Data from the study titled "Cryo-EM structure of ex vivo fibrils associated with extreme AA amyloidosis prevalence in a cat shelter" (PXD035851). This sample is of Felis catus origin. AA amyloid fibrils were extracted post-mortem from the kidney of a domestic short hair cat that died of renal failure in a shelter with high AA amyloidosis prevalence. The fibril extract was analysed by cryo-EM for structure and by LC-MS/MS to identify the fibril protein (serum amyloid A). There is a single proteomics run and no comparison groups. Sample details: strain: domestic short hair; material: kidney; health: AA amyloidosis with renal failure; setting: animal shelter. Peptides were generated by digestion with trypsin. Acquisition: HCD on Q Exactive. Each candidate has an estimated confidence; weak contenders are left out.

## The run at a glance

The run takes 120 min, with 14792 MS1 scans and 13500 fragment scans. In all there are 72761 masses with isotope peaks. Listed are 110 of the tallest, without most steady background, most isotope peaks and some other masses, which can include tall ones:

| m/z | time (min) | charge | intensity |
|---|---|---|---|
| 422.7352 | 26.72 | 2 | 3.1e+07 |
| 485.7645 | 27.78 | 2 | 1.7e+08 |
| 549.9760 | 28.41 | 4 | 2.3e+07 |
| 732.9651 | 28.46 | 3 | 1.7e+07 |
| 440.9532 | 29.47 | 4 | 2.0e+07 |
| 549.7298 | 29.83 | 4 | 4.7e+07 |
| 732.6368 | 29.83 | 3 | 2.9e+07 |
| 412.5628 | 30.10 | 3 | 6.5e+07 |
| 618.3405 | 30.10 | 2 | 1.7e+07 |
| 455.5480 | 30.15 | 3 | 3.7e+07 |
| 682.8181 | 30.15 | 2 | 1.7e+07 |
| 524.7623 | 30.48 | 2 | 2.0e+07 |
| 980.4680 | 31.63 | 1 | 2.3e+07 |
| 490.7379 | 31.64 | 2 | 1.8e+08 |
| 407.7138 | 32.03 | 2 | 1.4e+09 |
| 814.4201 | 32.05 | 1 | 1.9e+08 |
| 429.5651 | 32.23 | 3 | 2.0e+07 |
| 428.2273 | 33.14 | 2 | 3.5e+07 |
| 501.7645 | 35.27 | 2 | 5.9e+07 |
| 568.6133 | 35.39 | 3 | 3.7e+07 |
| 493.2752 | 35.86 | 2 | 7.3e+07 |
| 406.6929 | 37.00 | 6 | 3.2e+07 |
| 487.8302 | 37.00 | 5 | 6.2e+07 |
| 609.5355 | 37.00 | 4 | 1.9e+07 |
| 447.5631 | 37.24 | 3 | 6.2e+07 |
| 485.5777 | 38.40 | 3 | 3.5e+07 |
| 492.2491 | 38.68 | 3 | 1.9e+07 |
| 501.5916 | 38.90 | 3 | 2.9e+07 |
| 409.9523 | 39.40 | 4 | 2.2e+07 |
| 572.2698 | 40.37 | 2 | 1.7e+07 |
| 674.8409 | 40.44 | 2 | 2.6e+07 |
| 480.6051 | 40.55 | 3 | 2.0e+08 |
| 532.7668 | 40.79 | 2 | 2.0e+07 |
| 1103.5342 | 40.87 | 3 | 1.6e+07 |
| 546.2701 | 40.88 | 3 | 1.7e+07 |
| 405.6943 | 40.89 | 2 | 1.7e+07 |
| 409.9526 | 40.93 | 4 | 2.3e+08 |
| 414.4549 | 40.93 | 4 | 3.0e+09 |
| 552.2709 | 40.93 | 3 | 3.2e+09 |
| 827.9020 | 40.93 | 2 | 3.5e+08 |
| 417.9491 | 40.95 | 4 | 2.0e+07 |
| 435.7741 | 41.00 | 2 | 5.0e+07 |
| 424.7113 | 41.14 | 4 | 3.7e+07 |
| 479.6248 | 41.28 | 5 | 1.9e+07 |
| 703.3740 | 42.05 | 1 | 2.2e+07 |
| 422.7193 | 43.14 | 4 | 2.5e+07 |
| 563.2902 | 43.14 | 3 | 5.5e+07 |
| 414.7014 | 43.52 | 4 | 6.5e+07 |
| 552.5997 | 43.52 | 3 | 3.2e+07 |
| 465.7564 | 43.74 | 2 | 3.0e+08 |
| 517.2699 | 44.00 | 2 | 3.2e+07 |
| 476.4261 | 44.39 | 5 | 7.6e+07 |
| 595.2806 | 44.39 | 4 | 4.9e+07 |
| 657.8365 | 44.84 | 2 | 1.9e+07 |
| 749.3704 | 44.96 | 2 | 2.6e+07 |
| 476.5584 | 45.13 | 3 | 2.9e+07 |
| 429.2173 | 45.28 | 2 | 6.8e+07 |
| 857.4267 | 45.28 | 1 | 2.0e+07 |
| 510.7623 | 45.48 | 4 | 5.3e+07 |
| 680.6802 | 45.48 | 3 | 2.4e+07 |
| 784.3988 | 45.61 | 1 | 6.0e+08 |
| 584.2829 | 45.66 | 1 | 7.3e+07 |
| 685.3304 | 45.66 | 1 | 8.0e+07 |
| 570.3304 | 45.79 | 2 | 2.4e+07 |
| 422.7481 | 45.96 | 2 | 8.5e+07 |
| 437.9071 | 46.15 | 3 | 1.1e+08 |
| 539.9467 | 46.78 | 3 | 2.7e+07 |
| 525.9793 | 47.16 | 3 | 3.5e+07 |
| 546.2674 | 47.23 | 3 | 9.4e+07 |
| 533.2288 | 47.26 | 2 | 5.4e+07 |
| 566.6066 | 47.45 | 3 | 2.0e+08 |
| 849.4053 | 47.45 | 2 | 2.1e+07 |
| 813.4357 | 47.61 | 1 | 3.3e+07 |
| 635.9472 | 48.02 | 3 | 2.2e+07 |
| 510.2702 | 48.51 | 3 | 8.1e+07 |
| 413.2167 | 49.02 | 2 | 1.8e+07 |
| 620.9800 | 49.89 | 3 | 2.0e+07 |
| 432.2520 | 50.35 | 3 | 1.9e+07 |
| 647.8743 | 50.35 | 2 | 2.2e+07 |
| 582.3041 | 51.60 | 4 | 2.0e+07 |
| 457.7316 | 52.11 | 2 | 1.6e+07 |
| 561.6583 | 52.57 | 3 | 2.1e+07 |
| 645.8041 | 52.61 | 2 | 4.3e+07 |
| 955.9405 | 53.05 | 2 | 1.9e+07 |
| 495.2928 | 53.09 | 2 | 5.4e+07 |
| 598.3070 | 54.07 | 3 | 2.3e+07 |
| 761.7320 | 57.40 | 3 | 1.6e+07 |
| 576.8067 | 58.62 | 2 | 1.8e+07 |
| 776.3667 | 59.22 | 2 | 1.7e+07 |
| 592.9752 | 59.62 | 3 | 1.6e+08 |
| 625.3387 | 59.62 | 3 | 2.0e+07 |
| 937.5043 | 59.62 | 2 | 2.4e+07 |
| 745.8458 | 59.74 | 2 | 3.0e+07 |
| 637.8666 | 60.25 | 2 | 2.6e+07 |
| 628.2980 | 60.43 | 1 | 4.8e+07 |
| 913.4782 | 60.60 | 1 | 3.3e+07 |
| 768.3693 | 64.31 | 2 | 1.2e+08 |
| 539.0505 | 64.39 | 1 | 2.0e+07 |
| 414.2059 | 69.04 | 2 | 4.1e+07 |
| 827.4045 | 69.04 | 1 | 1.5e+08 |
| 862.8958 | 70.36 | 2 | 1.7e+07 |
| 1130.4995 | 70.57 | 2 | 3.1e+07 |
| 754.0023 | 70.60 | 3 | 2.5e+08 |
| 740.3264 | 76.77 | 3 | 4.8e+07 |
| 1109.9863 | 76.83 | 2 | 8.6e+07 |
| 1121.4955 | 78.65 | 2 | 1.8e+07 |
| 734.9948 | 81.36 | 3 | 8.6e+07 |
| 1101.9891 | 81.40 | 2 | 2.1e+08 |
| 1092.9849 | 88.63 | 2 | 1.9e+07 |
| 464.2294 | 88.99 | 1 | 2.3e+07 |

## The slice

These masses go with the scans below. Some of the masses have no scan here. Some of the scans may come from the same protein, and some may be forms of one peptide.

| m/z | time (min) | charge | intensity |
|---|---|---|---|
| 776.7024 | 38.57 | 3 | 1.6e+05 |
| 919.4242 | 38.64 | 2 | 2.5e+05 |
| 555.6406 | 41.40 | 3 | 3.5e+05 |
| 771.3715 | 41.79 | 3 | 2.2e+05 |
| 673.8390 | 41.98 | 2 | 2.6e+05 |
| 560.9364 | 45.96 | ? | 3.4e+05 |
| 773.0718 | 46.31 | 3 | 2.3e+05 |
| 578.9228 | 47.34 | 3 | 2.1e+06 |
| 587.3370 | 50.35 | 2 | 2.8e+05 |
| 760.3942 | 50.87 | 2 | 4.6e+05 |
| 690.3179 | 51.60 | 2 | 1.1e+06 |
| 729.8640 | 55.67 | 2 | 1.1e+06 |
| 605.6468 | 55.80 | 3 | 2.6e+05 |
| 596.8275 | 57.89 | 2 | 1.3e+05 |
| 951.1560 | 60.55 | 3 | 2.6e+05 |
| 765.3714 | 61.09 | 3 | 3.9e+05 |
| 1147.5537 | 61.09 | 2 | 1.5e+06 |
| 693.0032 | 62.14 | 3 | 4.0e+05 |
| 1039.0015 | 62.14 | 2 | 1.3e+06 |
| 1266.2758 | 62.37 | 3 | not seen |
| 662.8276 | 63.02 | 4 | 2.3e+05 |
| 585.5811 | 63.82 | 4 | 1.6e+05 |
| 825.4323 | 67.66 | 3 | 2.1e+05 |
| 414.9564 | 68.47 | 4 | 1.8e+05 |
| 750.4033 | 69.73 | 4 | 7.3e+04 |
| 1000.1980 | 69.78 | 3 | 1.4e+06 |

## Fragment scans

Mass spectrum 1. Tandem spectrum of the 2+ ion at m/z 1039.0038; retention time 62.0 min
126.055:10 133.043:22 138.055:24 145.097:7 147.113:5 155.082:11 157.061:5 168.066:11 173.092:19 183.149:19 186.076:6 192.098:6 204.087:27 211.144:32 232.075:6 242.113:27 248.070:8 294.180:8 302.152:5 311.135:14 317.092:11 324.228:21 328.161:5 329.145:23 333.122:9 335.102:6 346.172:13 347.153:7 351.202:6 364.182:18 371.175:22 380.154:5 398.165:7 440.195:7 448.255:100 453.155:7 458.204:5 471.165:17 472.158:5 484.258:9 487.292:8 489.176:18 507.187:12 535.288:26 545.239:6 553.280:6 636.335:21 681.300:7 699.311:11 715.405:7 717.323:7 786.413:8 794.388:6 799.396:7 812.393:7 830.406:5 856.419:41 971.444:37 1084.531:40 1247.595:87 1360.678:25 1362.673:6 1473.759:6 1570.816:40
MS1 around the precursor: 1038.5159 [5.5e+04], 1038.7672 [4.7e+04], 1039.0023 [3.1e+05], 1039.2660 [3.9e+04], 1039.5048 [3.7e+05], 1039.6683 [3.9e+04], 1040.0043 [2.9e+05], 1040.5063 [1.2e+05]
Possible peptides:
1. ATSSC[+57.0215]PLIYLDGYTSPGFK - confident
Protein: Collagen type XII alpha 1 chain (COL12A1, A0ABI7XGY5)
Explained peaks: C(cam) immonium 133.043, a2 145.097, y1 147.113, b2-H2O 155.082, b2 173.092, int. PL-CO 183.149, int. PL 211.144, b3-H2O 242.113, int. SC[+57.0215] 248.070, y2 294.180, int. PGF 302.152, int. SSC[+57.0215]-H2O 317.092, int. PLI 324.228, b4-H2O 329.145, int. SSC[+57.0215] 335.102, b4 347.153, y3 351.202, int. C[+57.0215]PL 371.175, y4 448.255, int. SC[+57.0215]PL 458.204, int. C[+57.0215]PLI 484.258, int. PLIY 487.292, b5-H2O 489.176, b5 507.187, y5 535.288, y6 636.335, b7-H2O 699.311, int. PLIYLD 715.405, b7 717.323, y7 799.396, b8-H2O 812.393, b8 830.406, y8 856.419, y9 971.444, y10 1084.531, y11 1247.595, y12 1360.678, y13 1473.759, y14 1570.816

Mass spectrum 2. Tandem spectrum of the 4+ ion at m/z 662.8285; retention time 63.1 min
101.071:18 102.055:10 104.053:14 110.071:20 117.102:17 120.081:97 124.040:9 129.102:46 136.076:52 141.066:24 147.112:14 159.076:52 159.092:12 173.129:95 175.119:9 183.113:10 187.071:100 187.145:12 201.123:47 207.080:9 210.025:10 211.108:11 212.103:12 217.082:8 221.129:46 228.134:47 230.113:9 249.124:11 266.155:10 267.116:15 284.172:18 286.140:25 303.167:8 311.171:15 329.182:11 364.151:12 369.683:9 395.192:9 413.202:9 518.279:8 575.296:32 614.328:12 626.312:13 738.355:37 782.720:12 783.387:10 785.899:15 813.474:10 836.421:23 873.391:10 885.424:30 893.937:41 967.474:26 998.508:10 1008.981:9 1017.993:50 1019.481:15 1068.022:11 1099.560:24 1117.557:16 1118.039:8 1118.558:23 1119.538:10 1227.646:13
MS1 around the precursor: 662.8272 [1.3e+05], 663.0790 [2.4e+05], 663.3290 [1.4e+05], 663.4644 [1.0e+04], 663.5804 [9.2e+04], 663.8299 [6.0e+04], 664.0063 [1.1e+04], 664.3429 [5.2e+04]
Possible peptides:
1. GEVQTVTFDTDEVKTLFYGSFHK - confident
Protein: Collagen type XII alpha 1 chain (COL12A1, A0ABI7XGY5)
Explained peaks: Q immonium 101.071, E immonium 102.055, H immonium 110.071, F immonium 120.081, y1-H2O 129.102, Y immonium 136.076, y1 147.112, a2 159.076, int. TV-CO 173.129, int. TV-H2O 183.113, b2 187.071, int. TV 201.123, int. QT-H2O 212.103, int. DT 217.082, int. TF-CO 221.129, int. VQ 228.134, int. QT 230.113, int. TF 249.124, y2 284.172, b3 286.140, int. VQT-H2O 311.171, int. VQT 329.182, int. TFD 364.151, y6++ 369.683, y4 518.279, y5 575.296, y10++ 614.328, y6 738.355, y13++ 785.899, y14++ 836.421, y7 885.424, y15++ 893.937, y16++ 967.474, y8 998.508, y17-H2O++ 1008.981, y17++ 1017.993, y9 1099.560, y19++ 1118.039, y10 1227.646

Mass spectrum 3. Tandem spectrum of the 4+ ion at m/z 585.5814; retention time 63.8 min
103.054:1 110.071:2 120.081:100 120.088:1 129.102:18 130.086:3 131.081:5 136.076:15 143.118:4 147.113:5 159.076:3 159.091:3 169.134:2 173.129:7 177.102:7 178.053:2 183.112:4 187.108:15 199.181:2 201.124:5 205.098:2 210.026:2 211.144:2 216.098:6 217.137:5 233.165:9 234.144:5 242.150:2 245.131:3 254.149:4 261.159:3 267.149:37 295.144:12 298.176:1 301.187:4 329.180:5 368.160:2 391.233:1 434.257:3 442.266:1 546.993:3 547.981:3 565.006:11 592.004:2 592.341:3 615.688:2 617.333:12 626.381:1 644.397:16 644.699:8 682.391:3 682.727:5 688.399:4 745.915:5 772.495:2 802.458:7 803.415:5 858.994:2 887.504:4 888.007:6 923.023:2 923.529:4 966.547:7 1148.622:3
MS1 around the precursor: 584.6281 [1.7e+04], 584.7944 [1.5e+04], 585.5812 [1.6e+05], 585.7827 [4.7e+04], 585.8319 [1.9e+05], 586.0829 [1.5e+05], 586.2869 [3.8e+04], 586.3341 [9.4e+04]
Possible peptides:
1. FFLSAGLIDKVDNFKPLSLSK - confident
Protein: Transmembrane protein 43 (TMEM43, A0ABI7XBY5)
Explained peaks: F immonium 120.081, y1-H2O 129.102, y1-NH3 130.086, int. SA-CO 131.081, y1 147.113, int. SA 159.076, int. LS-CO 173.129, int. LS-H2O 183.112, int. LS 201.124, int. PL 211.144, int. SAG 216.098, int. FL-CO 233.165, y2 234.144, int. AGL 242.150, int. FL 261.159, a2 267.149, b2 295.144, int. PLS 298.176, int. LSAG 329.180, y4 434.257, y16+++ 592.004, y16+++ 13C 592.341, y17+++ 615.688, y6-H2O 626.381, y6 644.397, y18+++ 644.699, y19+++ 682.391, y19+++ 13C 682.727, y12++ 688.399, y13++ 745.915, y7 772.495, y14++ 802.458, y15++ 858.994, y16++ 887.504, y16++ 13C 888.007, y17++ 923.023, y17++ 13C 923.529, y18++ 966.547, y10 1148.622

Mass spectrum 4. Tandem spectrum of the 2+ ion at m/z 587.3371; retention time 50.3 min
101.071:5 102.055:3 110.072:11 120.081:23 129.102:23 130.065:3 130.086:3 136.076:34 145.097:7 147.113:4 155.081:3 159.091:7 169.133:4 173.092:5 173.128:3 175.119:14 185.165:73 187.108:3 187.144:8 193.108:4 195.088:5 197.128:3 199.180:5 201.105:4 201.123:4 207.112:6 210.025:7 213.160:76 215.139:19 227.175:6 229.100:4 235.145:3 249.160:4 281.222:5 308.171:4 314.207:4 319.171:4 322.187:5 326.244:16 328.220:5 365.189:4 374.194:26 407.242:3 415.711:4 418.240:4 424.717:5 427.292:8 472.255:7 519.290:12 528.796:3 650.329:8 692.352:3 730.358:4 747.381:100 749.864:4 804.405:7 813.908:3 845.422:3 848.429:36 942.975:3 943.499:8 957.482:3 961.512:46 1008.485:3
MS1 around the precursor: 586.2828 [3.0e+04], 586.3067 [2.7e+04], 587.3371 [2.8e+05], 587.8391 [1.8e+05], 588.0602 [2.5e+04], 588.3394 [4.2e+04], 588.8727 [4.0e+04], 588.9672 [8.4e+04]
Possible peptides:
1. VLLTPMTVGSR - confident
Protein: Collagen type XII alpha 1 chain (COL12A1, A0ABI7XGY5)
Explained peaks: int. TV-CO 173.128, y1 175.119, a2 185.165, int. LT-CO 187.144, int. LT-H2O 197.128, int. LL-CO 199.180, int. PM-CO 201.105, int. TV 201.123, b2 213.160, int. LT 215.139, int. LL 227.175, int. PM 229.100, y3 319.171, b3 326.244, int. LLT 328.220, y7-H2O++ 365.189, y7++ 374.194, y8-H2O++ 415.711, y4 418.240, y8++ 424.717, b4 427.292, y9-H2O++ 472.255, y5 519.290, y10-H2O++ 528.796, y6 650.329, y7-NH3 730.358, y7 747.381, y8 848.429, y9-H2O 943.499, y9 961.512

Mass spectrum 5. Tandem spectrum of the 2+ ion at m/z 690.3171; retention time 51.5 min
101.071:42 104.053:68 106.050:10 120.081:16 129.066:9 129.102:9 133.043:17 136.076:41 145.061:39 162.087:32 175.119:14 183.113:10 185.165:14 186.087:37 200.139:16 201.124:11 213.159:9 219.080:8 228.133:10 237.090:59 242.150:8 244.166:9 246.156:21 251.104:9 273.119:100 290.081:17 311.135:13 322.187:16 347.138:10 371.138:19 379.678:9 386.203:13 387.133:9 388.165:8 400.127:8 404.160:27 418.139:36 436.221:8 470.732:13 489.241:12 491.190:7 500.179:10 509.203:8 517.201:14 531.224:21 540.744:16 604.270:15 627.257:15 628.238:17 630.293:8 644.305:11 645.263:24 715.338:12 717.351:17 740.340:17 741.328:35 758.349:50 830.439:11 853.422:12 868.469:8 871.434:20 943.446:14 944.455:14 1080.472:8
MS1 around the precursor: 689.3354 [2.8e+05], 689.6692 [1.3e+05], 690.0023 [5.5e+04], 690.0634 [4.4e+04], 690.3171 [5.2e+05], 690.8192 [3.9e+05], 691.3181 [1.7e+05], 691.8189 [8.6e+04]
Possible peptides:
1. QVC[+57.0215]EQLISGQMS - confident
Protein: Collagen type XII alpha 1 chain (COL12A1, A0ABI7XGY5)
Explained peaks: a1 101.071, M immonium 104.053, y1 106.050, C(cam) immonium 133.043, int. SG 145.061, int. IS-H2O 183.113, int. GQ 186.087, a2 200.139, int. IS 201.124, y2-H2O 219.080, b2 228.133, y2 237.090, int. QL 242.150, int. SGQ 273.119, int. C[+57.0215]E 290.081, y3-H2O 347.138, b3-NH3 371.138, int. ISGQ 386.203, b3 388.165, int. C[+57.0215]EQ-H2O 400.127, y4-H2O 404.160, int. C[+57.0215]EQ 418.139, y5-H2O 491.190, b4-NH3 500.179, y5 509.203, int. C[+57.0215]EQL 531.224, y6-H2O 604.270, b5-H2O 627.257, b5-NH3 628.238, b5 645.263, b6-H2O 740.340, b6-NH3 741.328, b6 758.349, b7-H2O 853.422, b7 871.434

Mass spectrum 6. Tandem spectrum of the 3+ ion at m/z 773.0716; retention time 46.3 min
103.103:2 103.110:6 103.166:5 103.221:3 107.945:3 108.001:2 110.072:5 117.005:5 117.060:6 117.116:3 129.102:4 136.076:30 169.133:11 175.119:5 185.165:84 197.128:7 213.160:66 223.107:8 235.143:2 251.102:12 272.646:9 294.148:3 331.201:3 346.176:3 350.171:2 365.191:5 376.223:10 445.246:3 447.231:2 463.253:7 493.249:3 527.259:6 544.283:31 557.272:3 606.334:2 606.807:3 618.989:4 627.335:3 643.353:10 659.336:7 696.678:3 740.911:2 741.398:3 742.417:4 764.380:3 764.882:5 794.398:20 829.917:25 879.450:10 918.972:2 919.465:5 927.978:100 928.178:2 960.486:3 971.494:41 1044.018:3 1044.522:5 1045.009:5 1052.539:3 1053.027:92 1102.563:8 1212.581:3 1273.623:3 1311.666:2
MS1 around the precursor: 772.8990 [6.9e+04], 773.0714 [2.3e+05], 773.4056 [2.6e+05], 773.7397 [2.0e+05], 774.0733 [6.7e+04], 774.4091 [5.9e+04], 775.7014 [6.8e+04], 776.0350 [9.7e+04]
Possible peptides:
1. IVYSPVAGTRPSESMVVPGNTR - confident
Protein: Collagen type XII alpha 1 chain (COL12A1, A0ABI7XGY5)
Explained peaks: Y immonium 136.076, int. PV-CO 169.133, y1 175.119, a2 185.165, int. PV 197.128, b2 213.160, int. YS-CO 223.107, int. YS 251.102, y5++ 272.646, int. VYS 350.171, b3 376.223, b4-H2O 445.246, y4 447.231, b4 463.253, y5-NH3 527.259, y5 544.283, y6 643.353, y7 742.417, y15++ 794.398, y16++ 829.917, y17++ 879.450, y18-H2O++ 918.972, y18-NH3++ 919.465, y18++ 927.978, y9 960.486, y19++ 971.494, y20-H2O++ 1044.018, y20-H2O++ 13C 1044.522, y20++ 1053.027, y21++ 1102.563, y12 1273.623
Apparently also in the isolation window: LNHQLEGLAFQM[+15.9949]K [z=2] - y2 294.148, b3 365.191, b4 493.249, b5 606.334, y9 1052.539

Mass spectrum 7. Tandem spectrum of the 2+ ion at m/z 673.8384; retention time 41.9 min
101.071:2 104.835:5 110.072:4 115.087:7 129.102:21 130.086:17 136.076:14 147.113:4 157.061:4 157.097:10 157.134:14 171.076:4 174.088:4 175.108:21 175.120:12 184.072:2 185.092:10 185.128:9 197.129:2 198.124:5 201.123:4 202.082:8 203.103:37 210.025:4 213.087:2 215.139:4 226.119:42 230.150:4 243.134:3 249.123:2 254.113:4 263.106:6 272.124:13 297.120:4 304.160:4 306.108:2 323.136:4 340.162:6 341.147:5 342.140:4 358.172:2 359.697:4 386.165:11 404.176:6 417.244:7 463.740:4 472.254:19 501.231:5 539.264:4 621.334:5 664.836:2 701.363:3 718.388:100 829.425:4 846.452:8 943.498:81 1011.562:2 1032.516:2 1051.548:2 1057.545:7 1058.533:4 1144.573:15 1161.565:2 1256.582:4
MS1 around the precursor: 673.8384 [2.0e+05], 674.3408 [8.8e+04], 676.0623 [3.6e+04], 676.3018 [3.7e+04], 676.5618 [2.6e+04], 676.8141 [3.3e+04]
Possible peptides:
1. TTSNPQPGFLER - confident
Protein: Transmembrane protein 43 (TMEM43, A0ABI7XBY5)
Explained peaks: Q immonium 101.071, int. SN-CO 174.088, a2 175.108, y1 175.120, int. SN-H2O 184.072, b2-H2O 185.092, int. PQ-CO 198.124, int. SN 202.082, b2 203.103, int. LE-CO 215.139, int. PQ 226.119, int. LE 243.134, b3-H2O 272.124, y2 304.160, int. NPQ 340.162, y6++ 359.697, b4-H2O 386.165, b4 404.176, y3 417.244, y8-NH3++ 463.740, y8++ 472.254, b5 501.231, y5 621.334, parent-H2O++ 664.836, y6-NH3 701.363, y6 718.388, y7-NH3 829.425, y7 846.452, y8 943.498, y9 1057.545, y10 1144.573

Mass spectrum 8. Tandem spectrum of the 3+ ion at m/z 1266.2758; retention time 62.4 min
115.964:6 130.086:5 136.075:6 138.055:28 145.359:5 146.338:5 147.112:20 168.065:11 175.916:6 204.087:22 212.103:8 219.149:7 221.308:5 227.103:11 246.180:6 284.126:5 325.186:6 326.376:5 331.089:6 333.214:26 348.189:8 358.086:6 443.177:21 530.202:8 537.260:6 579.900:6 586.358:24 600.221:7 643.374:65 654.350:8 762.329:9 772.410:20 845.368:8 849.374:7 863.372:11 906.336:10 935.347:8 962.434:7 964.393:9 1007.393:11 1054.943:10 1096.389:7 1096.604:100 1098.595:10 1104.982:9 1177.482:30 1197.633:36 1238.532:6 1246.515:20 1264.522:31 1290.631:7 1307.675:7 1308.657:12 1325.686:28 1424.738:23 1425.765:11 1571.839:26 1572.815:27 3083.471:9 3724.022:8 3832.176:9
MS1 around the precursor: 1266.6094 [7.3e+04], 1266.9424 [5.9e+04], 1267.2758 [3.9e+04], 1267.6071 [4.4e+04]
Possible peptides:
1. GSETSHC[+57.0215]FTGLSPETDYGVTVFVQTPNLEGPGVSVK - fairly confident
Protein: Collagen type XII alpha 1 chain (COL12A1, A0ABI7XGY5)
Explained peaks: y1-NH3 130.086, Y immonium 136.075, y1 147.112, int. PN 212.103, int. PE 227.103, y2 246.180, int. EGP 284.126, int. PNL 325.186, y3 333.214, int. TVF 348.189, int. PETD 443.177, y6 586.358, y7 643.374, y13-H2O++ 654.350, y8 772.410, b8 906.336, b9 1007.393, b20-H2O++ 1054.943, y11 1096.604, b11 1177.482, y12 1197.633, b12-H2O 1246.515, b12 1264.522, y13-H2O 1307.675, y13-NH3 1308.657, y13 1325.686, y15 1571.839

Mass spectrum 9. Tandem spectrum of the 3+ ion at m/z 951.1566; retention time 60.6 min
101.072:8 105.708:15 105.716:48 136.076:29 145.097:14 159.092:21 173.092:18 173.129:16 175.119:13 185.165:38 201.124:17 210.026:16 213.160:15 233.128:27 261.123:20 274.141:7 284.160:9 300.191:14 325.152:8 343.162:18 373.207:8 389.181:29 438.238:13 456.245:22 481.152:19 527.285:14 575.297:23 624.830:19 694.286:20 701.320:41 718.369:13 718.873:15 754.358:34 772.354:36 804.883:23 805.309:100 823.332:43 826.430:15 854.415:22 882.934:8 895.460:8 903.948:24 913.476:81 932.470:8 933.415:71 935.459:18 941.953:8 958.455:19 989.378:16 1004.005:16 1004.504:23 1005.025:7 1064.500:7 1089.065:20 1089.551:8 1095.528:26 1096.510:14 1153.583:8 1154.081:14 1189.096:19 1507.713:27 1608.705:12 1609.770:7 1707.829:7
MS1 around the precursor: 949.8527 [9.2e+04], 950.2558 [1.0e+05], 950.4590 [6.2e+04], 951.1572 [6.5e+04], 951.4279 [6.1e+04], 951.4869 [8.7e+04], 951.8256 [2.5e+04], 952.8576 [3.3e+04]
Possible peptides:
1. TATSLAEGLSLVVTPDSIHSVAPENEGR as its M+1 isotope - confident
Protein: Transmembrane protein 43 (TMEM43, A0ABI7XBY5)
Explained peaks: a2 145.097, b2 173.092, y1 175.119, b3 274.141, int. SLV 300.191, b4-H2O 343.162, int. ATSL 373.207, b5-H2O 456.245, b6-H2O 527.285, y6 701.320, y14++ 754.358, y7 772.354, y15++ 804.883, b9-H2O 826.430, y16++ 854.415, y17++ 903.948, y9 958.455, y19++ 1004.005, y19++ 13C 1004.504, y21++ 1089.065, y10 1095.528, y22++ 1153.583, y22++ 13C 1154.081, y23++ 1189.096, y14 1507.713, y16 1707.829

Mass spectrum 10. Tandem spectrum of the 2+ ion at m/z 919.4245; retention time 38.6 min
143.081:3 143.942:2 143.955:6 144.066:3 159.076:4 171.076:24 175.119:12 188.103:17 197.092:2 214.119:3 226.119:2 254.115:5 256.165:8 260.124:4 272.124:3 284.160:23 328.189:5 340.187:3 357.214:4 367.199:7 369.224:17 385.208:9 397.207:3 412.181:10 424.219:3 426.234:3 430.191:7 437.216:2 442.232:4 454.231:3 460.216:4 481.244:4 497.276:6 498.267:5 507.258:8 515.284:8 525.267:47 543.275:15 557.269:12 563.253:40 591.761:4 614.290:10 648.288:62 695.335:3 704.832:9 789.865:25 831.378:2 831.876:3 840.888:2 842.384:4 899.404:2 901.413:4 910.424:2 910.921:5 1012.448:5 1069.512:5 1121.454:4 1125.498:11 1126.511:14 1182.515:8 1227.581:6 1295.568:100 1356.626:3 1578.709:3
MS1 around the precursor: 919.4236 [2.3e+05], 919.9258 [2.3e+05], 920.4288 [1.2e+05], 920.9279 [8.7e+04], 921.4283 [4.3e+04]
Possible peptides:
1. TGTP[+15.9949]GLP[+15.9949]GP[+15.9949]P[+15.9949]GPMGPP[+15.9949]GDR - leaning
Protein: Collagen type XII alpha 1 chain (COL12A1, A0ABI7XGY5), if the peptide is right
Explained peaks: int. P[+15.9949]G-CO 143.081, b2 159.076, int. P[+15.9949]G 171.076, y1 175.119, int. GTP[+15.9949]-H2O 254.115, b3 260.124, int. GTP[+15.9949] 272.124, int. P[+15.9949]GL 284.160, int. TP[+15.9949]GL 385.208, int. P[+15.9949]GLP[+15.9949] 397.207, b5-H2O 412.181, b5 430.191, int. P[+15.9949]GLP[+15.9949]G 454.231, y4 460.216, a6 515.284, b6-H2O 525.267, b6 543.275, y5 557.269, y11++ 563.253, y12++ 591.761, y6 614.290, y13++ 648.288, b8-H2O 695.335, y14++ 704.832, y16++ 789.865, y17-H2O++ 831.378, y17-NH3++ 831.876, y8 842.384, y9 899.404, parent-H2O++ 910.424, y10 1012.448, y11 1125.498, y11 13C 1126.511, y12 1182.515, y13 1295.568, y16 1578.709

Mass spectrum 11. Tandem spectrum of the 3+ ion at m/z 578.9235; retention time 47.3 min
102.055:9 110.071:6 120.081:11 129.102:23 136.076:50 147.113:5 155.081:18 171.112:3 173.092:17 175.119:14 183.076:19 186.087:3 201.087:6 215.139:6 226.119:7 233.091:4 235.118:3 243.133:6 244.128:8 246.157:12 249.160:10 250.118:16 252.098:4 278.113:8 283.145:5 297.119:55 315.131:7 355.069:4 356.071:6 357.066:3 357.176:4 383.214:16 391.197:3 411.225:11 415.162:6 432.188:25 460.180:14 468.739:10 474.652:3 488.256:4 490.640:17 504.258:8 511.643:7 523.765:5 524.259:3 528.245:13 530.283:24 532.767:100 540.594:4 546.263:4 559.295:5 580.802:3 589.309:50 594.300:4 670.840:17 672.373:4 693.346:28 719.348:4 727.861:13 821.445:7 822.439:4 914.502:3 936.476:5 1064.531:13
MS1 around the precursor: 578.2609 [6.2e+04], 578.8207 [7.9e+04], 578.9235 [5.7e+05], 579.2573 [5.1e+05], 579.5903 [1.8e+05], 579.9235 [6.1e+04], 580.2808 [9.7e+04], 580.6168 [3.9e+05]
Possible peptides: no confident match

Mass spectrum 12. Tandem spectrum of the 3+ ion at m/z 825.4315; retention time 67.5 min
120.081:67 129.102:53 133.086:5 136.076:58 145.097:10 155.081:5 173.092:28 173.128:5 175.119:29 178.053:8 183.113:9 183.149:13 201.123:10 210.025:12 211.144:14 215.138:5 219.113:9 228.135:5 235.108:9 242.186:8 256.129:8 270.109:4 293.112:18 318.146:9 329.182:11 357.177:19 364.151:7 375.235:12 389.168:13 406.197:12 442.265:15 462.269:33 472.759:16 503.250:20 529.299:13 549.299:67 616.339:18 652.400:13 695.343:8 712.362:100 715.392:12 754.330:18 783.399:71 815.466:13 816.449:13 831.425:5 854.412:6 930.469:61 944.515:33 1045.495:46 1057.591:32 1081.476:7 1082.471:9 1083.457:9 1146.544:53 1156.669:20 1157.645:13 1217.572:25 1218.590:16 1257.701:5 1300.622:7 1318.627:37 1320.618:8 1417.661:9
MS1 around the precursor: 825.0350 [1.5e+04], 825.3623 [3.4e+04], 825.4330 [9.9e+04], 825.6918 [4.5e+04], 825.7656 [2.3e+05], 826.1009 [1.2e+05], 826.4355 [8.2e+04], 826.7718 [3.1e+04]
Possible peptides:
1. IKAEPLYELVTATDFAYSSTVR - confident
Protein: MACPF domain-containing protein (DNER, A0ABI8A6C1)
Explained peaks: F immonium 120.081, Y immonium 136.076, int. TA-CO 145.097, int. TA-H2O 155.081, int. TA 173.092, int. VT-CO 173.128, y1 175.119, int. VT-H2O 183.113, int. PL-CO 183.149, int. VT 201.123, int. PL 211.144, int. FA 219.113, int. AY 235.108, b2 242.186, int. YE 293.112, int. KAE 329.182, int. TDF 364.151, y3 375.235, int. TATD 389.168, int. LYE 406.197, b4 442.265, y4 462.269, b8++ 472.759, int. EPLY 503.250, b9++ 529.299, y5 549.299, b6 652.400, y6-NH3 695.343, y6 712.362, b13++ 715.392, y7 783.399, b7 815.466, y8 930.469, b8 944.515, y9 1045.495, b9 1057.591, y10 1146.544, b10 1156.669, y11 1217.572, b11 1257.701, y12-H2O 1300.622, y12 1318.627

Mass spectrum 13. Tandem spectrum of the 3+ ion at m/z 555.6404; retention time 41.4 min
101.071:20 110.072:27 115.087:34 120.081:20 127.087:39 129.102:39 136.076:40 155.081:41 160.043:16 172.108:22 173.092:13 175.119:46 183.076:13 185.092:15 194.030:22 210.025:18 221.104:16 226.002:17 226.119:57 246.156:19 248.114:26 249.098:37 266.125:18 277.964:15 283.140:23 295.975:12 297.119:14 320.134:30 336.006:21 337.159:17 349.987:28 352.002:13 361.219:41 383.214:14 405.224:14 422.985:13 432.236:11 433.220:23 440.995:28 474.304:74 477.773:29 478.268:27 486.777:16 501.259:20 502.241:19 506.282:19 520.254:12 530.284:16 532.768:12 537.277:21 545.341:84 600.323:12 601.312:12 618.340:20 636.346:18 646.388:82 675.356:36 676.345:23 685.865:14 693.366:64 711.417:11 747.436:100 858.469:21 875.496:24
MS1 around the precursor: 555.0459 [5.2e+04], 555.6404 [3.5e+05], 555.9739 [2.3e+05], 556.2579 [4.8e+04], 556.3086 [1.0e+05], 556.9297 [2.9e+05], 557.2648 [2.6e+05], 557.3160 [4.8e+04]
Possible peptides:
1. QHALSVGPQTTALSVR - confident
Protein: Collagen type XII alpha 1 chain (COL12A1, A0ABI7XGY5)
Explained peaks: a1 101.071, H immonium 110.072, int. GP-CO 127.087, int. GP 155.081, y3-H2O++ 172.108, int. TA 173.092, y1 175.119, int. PQ 226.119, b2-H2O 248.114, b2-NH3 249.098, b2 266.125, int. GPQ 283.140, b3-NH3 320.134, b3 337.159, y3 361.219, b4-H2O 432.236, b4-NH3 433.220, y4 474.304, y9-H2O++ 477.773, y9-NH3++ 478.268, y9++ 486.777, b10-H2O++ 501.259, y10-H2O++ 506.282, b5-NH3 520.254, b5 537.277, y5 545.341, b6-H2O 618.340, b6 636.346, y6 646.388, b7-H2O 675.356, b7-NH3 676.345, b7 693.366, y7 747.436, y8-NH3 858.469, y8 875.496

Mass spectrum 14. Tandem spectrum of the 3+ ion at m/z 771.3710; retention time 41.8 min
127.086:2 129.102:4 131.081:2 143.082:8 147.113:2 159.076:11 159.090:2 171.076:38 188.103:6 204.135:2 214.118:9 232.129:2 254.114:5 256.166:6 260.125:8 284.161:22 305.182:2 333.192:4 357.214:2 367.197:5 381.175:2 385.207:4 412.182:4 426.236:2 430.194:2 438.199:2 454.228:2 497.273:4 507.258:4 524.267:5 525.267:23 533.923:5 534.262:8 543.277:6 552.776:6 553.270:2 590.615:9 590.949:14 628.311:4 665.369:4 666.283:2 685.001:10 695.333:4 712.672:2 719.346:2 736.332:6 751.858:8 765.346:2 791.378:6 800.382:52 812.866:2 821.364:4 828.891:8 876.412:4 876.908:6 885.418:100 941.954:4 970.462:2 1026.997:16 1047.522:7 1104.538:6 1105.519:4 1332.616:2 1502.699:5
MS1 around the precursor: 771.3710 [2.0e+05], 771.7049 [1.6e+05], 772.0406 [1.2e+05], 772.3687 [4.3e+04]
Possible peptides:
1. TGTP[+15.9949]GLP[+15.9949]GPP[+15.9949]GPMGPP[+15.9949]GDRGFTGK - tentative
2. TGTP[+15.9949]GLP[+15.9949]GPPGPM[+15.9949]GPP[+15.9949]GDRGFTGK - doubtful
Protein: Collagen type XII alpha 1 chain (COL12A1, A0ABI7XGY5), if the peptide is right
Explained peaks for the first candidate: y1-H2O 129.102, a2 131.081, int. P[+15.9949]G-CO 143.082, y1 147.113, b2 159.076, int. P[+15.9949]G 171.076, y2 204.135, a3 232.129, b3 260.125, int. P[+15.9949]GL 284.161, y3 305.182, y6++ 333.192, int. P[+15.9949]GPP[+15.9949] 381.175, int. TP[+15.9949]GL 385.207, b5-H2O 412.182, b5 430.194, int. P[+15.9949]GPP[+15.9949]G 438.199, int. P[+15.9949]GLP[+15.9949]G 454.228, y10++ 524.267, b6-H2O 525.267, b6 543.277, y11++ 552.776, y6 665.369, y21+++ 685.001, y14++ 695.333, y15++ 751.858, y16-H2O++ 791.378, y16++ 800.382, y17++ 828.891, y18-H2O++ 876.412, y18-NH3++ 876.908, y18++ 885.418, y19++ 941.954, y20++ 970.462, y21++ 1026.997, y10 1047.522, y11 1104.538, y15 1502.699

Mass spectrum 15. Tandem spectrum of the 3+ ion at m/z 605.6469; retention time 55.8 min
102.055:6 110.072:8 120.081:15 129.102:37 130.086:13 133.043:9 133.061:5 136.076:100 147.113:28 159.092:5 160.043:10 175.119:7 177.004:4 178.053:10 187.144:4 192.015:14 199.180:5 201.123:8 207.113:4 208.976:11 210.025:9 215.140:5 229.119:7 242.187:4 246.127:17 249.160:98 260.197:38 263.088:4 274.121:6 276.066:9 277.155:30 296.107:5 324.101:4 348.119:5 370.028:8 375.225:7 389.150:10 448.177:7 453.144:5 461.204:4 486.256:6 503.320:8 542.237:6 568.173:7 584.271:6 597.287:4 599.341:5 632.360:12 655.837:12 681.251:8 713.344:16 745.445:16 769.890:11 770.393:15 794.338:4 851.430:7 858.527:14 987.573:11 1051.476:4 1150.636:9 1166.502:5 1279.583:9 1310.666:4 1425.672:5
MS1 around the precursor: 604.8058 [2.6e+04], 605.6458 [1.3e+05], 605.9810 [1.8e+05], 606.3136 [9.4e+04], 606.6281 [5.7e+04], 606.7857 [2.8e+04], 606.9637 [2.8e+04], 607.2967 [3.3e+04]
Possible peptides:
1. IYIDC[+57.0215]YEIIEKDIK - confident
Protein: Collagen type XII alpha 1 chain (COL12A1, A0ABI7XGY5)
Explained peaks: E immonium 102.055, y1-H2O 129.102, y1-NH3 130.086, C(cam) immonium 133.043, Y immonium 136.076, y1 147.113, int. ID-CO 201.123, int. ID 229.119, y2-H2O 242.187, a2 249.160, y2 260.197, int. DC[+57.0215] 276.066, b2 277.155, int. C[+57.0215]Y-CO 296.107, int. C[+57.0215]Y 324.101, y3 375.225, int. IDC[+57.0215] 389.150, int. C[+57.0215]YE 453.144, int. IEKD 486.256, y4 503.320, int. DC[+57.0215]YE 568.173, y5 632.360, y10++ 655.837, y11++ 713.344, y6 745.445, y12++ 769.890, y12++ 13C 770.393, y13++ 851.430, y7 858.527, y8 987.573, y9 1150.636, y10 1310.666

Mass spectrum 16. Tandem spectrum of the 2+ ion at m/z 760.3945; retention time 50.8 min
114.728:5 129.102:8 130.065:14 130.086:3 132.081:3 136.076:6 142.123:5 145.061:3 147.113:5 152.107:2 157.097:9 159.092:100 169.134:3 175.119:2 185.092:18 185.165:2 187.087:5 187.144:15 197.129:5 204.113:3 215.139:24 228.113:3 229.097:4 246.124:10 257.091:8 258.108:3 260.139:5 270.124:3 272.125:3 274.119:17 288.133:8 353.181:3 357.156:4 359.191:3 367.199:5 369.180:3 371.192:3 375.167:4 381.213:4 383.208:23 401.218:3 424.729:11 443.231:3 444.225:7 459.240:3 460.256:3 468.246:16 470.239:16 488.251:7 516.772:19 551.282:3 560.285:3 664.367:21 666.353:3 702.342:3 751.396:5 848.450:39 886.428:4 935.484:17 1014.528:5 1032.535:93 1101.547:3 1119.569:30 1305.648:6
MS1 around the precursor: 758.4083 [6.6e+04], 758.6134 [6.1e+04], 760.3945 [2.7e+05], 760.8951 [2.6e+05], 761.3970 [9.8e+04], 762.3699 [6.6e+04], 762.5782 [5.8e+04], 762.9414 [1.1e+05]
Possible peptides:
1. LTWSPSPSPVTGYK - confident
Protein: Collagen type XII alpha 1 chain (COL12A1, A0ABI7XGY5)
Explained peaks: y1-H2O 129.102, y1-NH3 130.086, Y immonium 136.076, y1 147.113, int. SP-CO 157.097, W immonium 159.092, int. SP 185.092, a2 187.144, b2-H2O 197.129, b2 215.139, int. WS-CO 246.124, int. TW-CO 260.139, int. TW-H2O 270.124, int. SPS 272.125, int. WS 274.119, int. TW 288.133, int. TWS-H2O 357.156, y3 367.199, int. SPSP 369.180, int. TWS 375.167, int. PSPV 381.213, b3-H2O 383.208, b3 401.218, y8++ 424.729, y9-H2O++ 459.240, a4 460.256, y4 468.246, b4-H2O 470.239, b4 488.251, y10++ 516.772, y11-H2O++ 551.282, y11++ 560.285, y6 664.367, y7 751.396, y8 848.450, y9 935.484, y10-H2O 1014.528, y10 1032.535, y11 1119.569, y12 1305.648

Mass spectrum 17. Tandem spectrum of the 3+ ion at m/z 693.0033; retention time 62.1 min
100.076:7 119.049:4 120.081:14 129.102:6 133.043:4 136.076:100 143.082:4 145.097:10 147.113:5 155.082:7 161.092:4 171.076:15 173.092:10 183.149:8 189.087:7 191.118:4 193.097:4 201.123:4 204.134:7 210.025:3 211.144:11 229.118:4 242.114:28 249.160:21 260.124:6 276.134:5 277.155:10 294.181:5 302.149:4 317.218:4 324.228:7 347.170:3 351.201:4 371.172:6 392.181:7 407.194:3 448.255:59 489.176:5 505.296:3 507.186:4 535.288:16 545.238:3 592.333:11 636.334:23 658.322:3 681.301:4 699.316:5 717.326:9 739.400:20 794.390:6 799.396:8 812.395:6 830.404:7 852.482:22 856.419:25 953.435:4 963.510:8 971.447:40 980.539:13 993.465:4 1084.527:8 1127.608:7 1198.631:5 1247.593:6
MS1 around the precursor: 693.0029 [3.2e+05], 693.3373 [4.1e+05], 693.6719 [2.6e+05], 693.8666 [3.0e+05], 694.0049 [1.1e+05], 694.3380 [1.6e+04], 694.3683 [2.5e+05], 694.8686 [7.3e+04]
The same neutral mass as scan 1, at another charge and at about the same time. The peaks in common include scan 1's y4, y5, y6, y7, y8, y9, y10 and y11.
Possible peptides:
1. ATSSC[+57.0215]PLIYLDGYTSPGFK - confident
Protein: Collagen type XII alpha 1 chain (COL12A1, A0ABI7XGY5)
Explained peaks: F immonium 120.081, y1-H2O 129.102, C(cam) immonium 133.043, Y immonium 136.076, a2 145.097, y1 147.113, b2-H2O 155.082, int. TS-CO 161.092, int. TS-H2O 171.076, b2 173.092, int. PL-CO 183.149, int. TS 189.087, int. LD-CO 201.123, int. PL 211.144, int. LD 229.118, b3-H2O 242.114, b3 260.124, y2-NH3 277.155, y2 294.181, int. PGF 302.149, int. PLI 324.228, y3 351.201, int. C[+57.0215]PL 371.172, int. YLD 392.181, y4 448.255, b5-H2O 489.176, b5 507.186, y5 535.288, y6 636.334, b7-H2O 699.316, b7 717.326, y7 799.396, b8-H2O 812.395, b8 830.404, y8 856.419, y9-H2O 953.435, y9 971.447, b9 993.465, y10 1084.527, y11 1247.593

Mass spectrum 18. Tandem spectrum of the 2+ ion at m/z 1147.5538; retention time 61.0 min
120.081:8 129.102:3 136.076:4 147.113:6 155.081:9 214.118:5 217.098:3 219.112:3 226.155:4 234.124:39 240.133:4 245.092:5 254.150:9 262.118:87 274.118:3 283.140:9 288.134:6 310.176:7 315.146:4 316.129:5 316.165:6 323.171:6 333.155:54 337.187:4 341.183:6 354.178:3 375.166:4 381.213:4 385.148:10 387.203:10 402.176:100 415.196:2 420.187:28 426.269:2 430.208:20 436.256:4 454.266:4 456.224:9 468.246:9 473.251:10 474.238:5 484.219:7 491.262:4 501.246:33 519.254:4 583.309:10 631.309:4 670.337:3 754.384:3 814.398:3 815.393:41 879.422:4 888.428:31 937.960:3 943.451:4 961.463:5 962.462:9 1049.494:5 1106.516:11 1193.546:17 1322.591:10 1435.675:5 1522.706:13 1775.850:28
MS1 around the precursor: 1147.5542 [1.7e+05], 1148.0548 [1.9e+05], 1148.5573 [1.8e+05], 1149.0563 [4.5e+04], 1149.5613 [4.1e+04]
Possible peptides:
1. NFASVPGVSLESGSFPSYSAYK - confident
Protein: Collagen type XII alpha 1 chain (COL12A1, A0ABI7XGY5)
Explained peaks: F immonium 120.081, y1-H2O 129.102, Y immonium 136.076, y1 147.113, int. PG 155.081, int. FA 219.112, a2 234.124, b2-NH3 245.092, int. VPG 254.150, b2 262.118, y2 310.176, b3-H2O 315.146, b3-NH3 316.129, b3 333.155, int. SVPG 341.183, y3 381.213, b4-H2O 402.176, b4 420.187, int. PGVSL 454.266, y4 468.246, a5 491.262, b5-H2O 501.246, b5 519.254, int. PGVSLE 583.309, y5 631.309, b8-H2O 754.384, y7 815.393, y17-H2O++ 879.422, y17++ 888.428, y18++ 937.960, y8 962.462, y9 1049.494, y10 1106.516, y11 1193.546, y12 1322.591, y13 1435.675, y14 1522.706, y17 1775.850

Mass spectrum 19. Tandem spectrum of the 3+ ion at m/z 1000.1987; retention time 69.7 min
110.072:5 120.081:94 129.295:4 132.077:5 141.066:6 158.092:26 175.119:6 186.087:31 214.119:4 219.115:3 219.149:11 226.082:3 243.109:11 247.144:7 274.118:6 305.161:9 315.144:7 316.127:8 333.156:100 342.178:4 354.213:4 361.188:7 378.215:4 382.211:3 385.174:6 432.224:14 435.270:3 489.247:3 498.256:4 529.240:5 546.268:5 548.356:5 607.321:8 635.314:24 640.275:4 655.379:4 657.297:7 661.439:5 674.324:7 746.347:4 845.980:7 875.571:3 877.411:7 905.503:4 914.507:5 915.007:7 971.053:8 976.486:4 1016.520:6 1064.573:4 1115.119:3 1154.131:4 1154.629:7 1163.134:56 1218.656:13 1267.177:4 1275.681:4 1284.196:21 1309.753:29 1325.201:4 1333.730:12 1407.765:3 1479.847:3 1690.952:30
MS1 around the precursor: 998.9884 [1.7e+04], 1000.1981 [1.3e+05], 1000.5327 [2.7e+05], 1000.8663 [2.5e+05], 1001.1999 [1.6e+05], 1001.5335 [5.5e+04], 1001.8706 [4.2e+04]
Possible peptides:
1. NAFVNQPTADLHPNGLPSSYTIILLFR - confident
Protein: Collagen type XII alpha 1 chain (COL12A1, A0ABI7XGY5)
Explained peaks: H immonium 110.072, F immonium 120.081, a2 158.092, y1 175.119, b2 186.087, int. VN 214.119, int. FV-CO 219.149, int. NQ 243.109, int. FV 247.144, a3 305.161, b3-H2O 315.144, b3-NH3 316.127, b3 333.156, int. VNQ 342.178, int. FVN 361.188, int. PNGL 382.211, int. PTAD 385.174, b4 432.224, y3 435.270, int. FVNQ 489.247, int. PTADL 498.256, b5-NH3 529.240, b5 546.268, y4 548.356, int. PTADLH 635.314, y11++ 655.379, b6-NH3 657.297, y5 661.439, b6 674.324, y15++ 845.980, y7 875.571, y16-H2O++ 905.503, y16++ 914.507, y16++ 13C 915.007, y17++ 971.053, y21-H2O++ 1154.131, y21-NH3++ 1154.629, y21++ 1163.134, y22-NH3++ 1218.656, y23-NH3++ 1275.681, y11 1309.753, y24-NH3++ 1325.201, y13 1479.847, y15 1690.952

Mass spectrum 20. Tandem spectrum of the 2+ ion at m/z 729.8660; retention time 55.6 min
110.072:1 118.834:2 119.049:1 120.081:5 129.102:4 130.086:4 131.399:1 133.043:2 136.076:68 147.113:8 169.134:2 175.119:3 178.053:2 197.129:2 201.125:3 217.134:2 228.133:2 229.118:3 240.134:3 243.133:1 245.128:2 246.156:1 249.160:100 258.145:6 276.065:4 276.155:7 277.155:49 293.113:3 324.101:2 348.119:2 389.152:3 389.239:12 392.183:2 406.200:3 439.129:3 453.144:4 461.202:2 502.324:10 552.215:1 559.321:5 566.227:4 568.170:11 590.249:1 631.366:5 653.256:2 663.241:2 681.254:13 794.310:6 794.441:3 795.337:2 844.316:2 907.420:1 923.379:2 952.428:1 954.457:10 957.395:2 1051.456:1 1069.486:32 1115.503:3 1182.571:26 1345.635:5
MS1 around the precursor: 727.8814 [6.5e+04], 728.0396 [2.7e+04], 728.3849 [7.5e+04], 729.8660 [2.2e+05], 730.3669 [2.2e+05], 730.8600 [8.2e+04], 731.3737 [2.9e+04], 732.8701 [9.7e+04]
Compared with scan 15, this peptide measures about 356.20 Da lighter. The peaks in common include scan 15's b2 and y1. Shifted by that mass: scan 15's y5 to 276.155 (y2 here), y6 to 389.239 (y3 here), y7 to 502.324 (y4 here), y8 to 631.366 (y5 here), y10 to 954.457 (y7 here).
Possible peptides:
1. IYIDC[+57.0215]YEIIEK - confident
Protein: Collagen type XII alpha 1 chain (COL12A1, A0ABI7XGY5)
Explained peaks: y1-H2O 129.102, y1-NH3 130.086, C(cam) immonium 133.043, Y immonium 136.076, y1 147.113, int. ID-CO 201.125, int. ID 229.118, int. EI 243.133, a2 249.160, y2-H2O 258.145, int. DC[+57.0215] 276.065, y2 276.155, b2 277.155, int. YE 293.113, int. C[+57.0215]Y 324.101, int. IDC[+57.0215] 389.152, y3 389.239, int. YID 392.183, int. YEI 406.200, int. DC[+57.0215]Y 439.129, int. C[+57.0215]YE 453.144, y4 502.324, int. YIDC[+57.0215] 552.215, int. C[+57.0215]YEI 566.227, int. DC[+57.0215]YE 568.170, y5 631.366, y7 954.457, b7 957.395, y8 1069.486, y9 1182.571, y10 1345.635

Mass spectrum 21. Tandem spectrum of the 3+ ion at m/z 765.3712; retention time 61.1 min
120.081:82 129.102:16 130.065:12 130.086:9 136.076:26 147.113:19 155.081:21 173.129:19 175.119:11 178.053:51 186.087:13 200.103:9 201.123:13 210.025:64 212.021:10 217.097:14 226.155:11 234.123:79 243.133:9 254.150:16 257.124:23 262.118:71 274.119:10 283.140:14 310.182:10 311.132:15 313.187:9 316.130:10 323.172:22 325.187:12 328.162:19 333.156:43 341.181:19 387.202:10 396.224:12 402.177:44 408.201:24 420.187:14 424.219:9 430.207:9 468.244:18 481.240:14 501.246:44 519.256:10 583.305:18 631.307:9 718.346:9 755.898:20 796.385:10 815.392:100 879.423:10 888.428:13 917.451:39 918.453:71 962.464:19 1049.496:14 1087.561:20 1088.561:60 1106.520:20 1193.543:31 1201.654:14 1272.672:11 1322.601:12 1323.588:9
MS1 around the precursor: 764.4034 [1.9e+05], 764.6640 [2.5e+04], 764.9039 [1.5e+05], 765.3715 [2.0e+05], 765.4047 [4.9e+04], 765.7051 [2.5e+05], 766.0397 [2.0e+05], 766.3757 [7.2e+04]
The same neutral mass as scan 18, in a different charge state and at about the same time. Recurring here: scan 18's y5, y7, y8, y9, y10, y11, y12 and y17++.
Possible peptides:
1. NFASVPGVSLESGSFPSYSAYK - confident
Protein: Collagen type XII alpha 1 chain (COL12A1, A0ABI7XGY5)
Explained peaks: F immonium 120.081, y1-H2O 129.102, y1-NH3 130.086, Y immonium 136.076, y1 147.113, int. PG 155.081, int. SL-CO 173.129, int. SL 201.123, a2 234.123, int. LE 243.133, int. VPG 254.150, b2 262.118, b3-NH3 316.130, b3 333.156, int. SVPG 341.181, b4-H2O 402.177, y7++ 408.201, b4 420.187, y4 468.244, b5-H2O 501.246, b5 519.256, int. PGVSLE 583.305, y5 631.307, y6 718.346, y7 815.392, y17-H2O++ 879.423, y17++ 888.428, y8 962.464, y9 1049.496, y10 1106.520, y11 1193.543, y12 1322.601

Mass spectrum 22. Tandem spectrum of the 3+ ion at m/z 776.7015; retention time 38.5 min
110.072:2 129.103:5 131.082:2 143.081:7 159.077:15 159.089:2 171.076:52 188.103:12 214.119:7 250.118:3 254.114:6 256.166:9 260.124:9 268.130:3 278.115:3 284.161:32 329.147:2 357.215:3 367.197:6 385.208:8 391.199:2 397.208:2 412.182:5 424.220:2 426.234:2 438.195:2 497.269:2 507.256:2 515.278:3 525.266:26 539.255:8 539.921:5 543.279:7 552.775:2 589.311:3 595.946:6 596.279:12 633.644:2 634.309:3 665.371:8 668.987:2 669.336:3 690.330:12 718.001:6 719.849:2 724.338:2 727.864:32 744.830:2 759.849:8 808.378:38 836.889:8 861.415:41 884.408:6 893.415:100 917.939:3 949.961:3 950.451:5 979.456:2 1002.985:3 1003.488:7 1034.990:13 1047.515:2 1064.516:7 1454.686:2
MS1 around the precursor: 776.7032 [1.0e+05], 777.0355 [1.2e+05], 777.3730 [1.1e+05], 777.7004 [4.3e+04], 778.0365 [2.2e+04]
Possible peptides:
1. TGTP[+15.9949]GLP[+15.9949]GPP[+15.9949]GPM[+15.9949]GPP[+15.9949]GDRGFTGK - doubtful
Protein: Collagen type XII alpha 1 chain (COL12A1, A0ABI7XGY5), if the peptide is right
Explained peaks: y1-H2O 129.103, a2 131.082, int. P[+15.9949]G-CO 143.081, b2 159.077, int. P[+15.9949]G 171.076, b3 260.124, int. P[+15.9949]GP 268.130, int. P[+15.9949]GL 284.161, int. GTP[+15.9949]G 329.147, int. TP[+15.9949]GL 385.208, int. P[+15.9949]GLP[+15.9949] 397.208, b5-H2O 412.182, int. P[+15.9949]GPP[+15.9949]G 438.195, a6 515.278, b6-H2O 525.266, int. PP[+15.9949]GDR 539.255, b6 543.279, y11++ 552.775, int. PP[+15.9949]GDRG 596.279, y6 665.371, y21+++ 690.330, y15++ 759.849, y16++ 808.378, y17++ 836.889, y18-CH4SO++ 861.415, y18-H2O++ 884.408, y18++ 893.415, y19++ 949.961, y21-CH4SO++ 1002.985, y21++ 1034.990, y10 1047.515

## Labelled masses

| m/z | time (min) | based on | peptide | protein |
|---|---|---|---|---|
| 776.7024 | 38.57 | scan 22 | TGTP[+15.9949]GLP[+15.9949]GPP[+15.9949]GPM[+15.9949]GPP[+15.9949]GDRGFTGK (only a guess) | COL12A1, if the peptide is right |
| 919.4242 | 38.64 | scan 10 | TGTP[+15.9949]GLP[+15.9949]GP[+15.9949]P[+15.9949]GPMGPP[+15.9949]GDR (uncertain) | COL12A1, if the peptide is right |
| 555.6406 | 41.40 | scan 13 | QHALSVGPQTTALSVR | COL12A1 |
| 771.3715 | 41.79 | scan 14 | TGTP[+15.9949]GLP[+15.9949]GPP[+15.9949]GPMGPP[+15.9949]GDRGFTGK (uncertain) | COL12A1, if the peptide is right |
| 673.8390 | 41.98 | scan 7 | TTSNPQPGFLER | TMEM43 |
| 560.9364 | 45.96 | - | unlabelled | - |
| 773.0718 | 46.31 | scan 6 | IVYSPVAGTRPSESMVVPGNTR | COL12A1 |
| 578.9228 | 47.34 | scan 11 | unlabelled | - |
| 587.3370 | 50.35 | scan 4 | VLLTPMTVGSR | COL12A1 |
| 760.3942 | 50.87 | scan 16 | LTWSPSPSPVTGYK | COL12A1 |
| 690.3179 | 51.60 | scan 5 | QVC[+57.0215]EQLISGQMS | COL12A1 |
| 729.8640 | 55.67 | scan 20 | IYIDC[+57.0215]YEIIEK | COL12A1 |
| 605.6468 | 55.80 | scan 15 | IYIDC[+57.0215]YEIIEKDIK | COL12A1 |
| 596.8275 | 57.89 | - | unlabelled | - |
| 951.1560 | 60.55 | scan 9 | TATSLAEGLSLVVTPDSIHSVAPENEGR as its M+1 isotope | TMEM43 |
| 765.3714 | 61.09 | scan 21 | NFASVPGVSLESGSFPSYSAYK | COL12A1 |
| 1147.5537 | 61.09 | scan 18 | NFASVPGVSLESGSFPSYSAYK | COL12A1 |
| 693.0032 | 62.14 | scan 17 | ATSSC[+57.0215]PLIYLDGYTSPGFK | COL12A1 |
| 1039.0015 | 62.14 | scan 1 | ATSSC[+57.0215]PLIYLDGYTSPGFK | COL12A1 |
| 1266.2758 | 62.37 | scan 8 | GSETSHC[+57.0215]FTGLSPETDYGVTVFVQTPNLEGPGVSVK | COL12A1 |
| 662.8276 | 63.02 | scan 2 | GEVQTVTFDTDEVKTLFYGSFHK | COL12A1 |
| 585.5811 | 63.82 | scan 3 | FFLSAGLIDKVDNFKPLSLSK | TMEM43 |
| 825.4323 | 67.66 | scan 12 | IKAEPLYELVTATDFAYSSTVR | DNER |
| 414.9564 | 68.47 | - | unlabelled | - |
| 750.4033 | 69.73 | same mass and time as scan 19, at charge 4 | NAFVNQPTADLHPNGLPSSYTIILLFR | COL12A1 |
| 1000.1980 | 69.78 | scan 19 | NAFVNQPTADLHPNGLPSSYTIILLFR | COL12A1 |

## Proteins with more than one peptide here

- Scans 1, 2, 4, 5, 6, 8, 13, 15, 16, 17, 18, 19, 20 and 21: 12 peptides of Collagen type XII alpha 1 chain (COL12A1, A0ABI7XGY5). These scans cover residues 352-392, 1965-1986, 2251-2286, 2503-2521, 2532-2553, 2557-2583, 2627-2649, 2661-2674 and 2909-2920 of its 3062 residues. Scans 10, 14 and 22 may belong here too.
- Scans 3, 7 and 9: 3 peptides of Transmembrane protein 43 (TMEM43, A0ABI7XBY5). These scans cover residues 17-28, 60-87 and 190-210 of its 400 residues.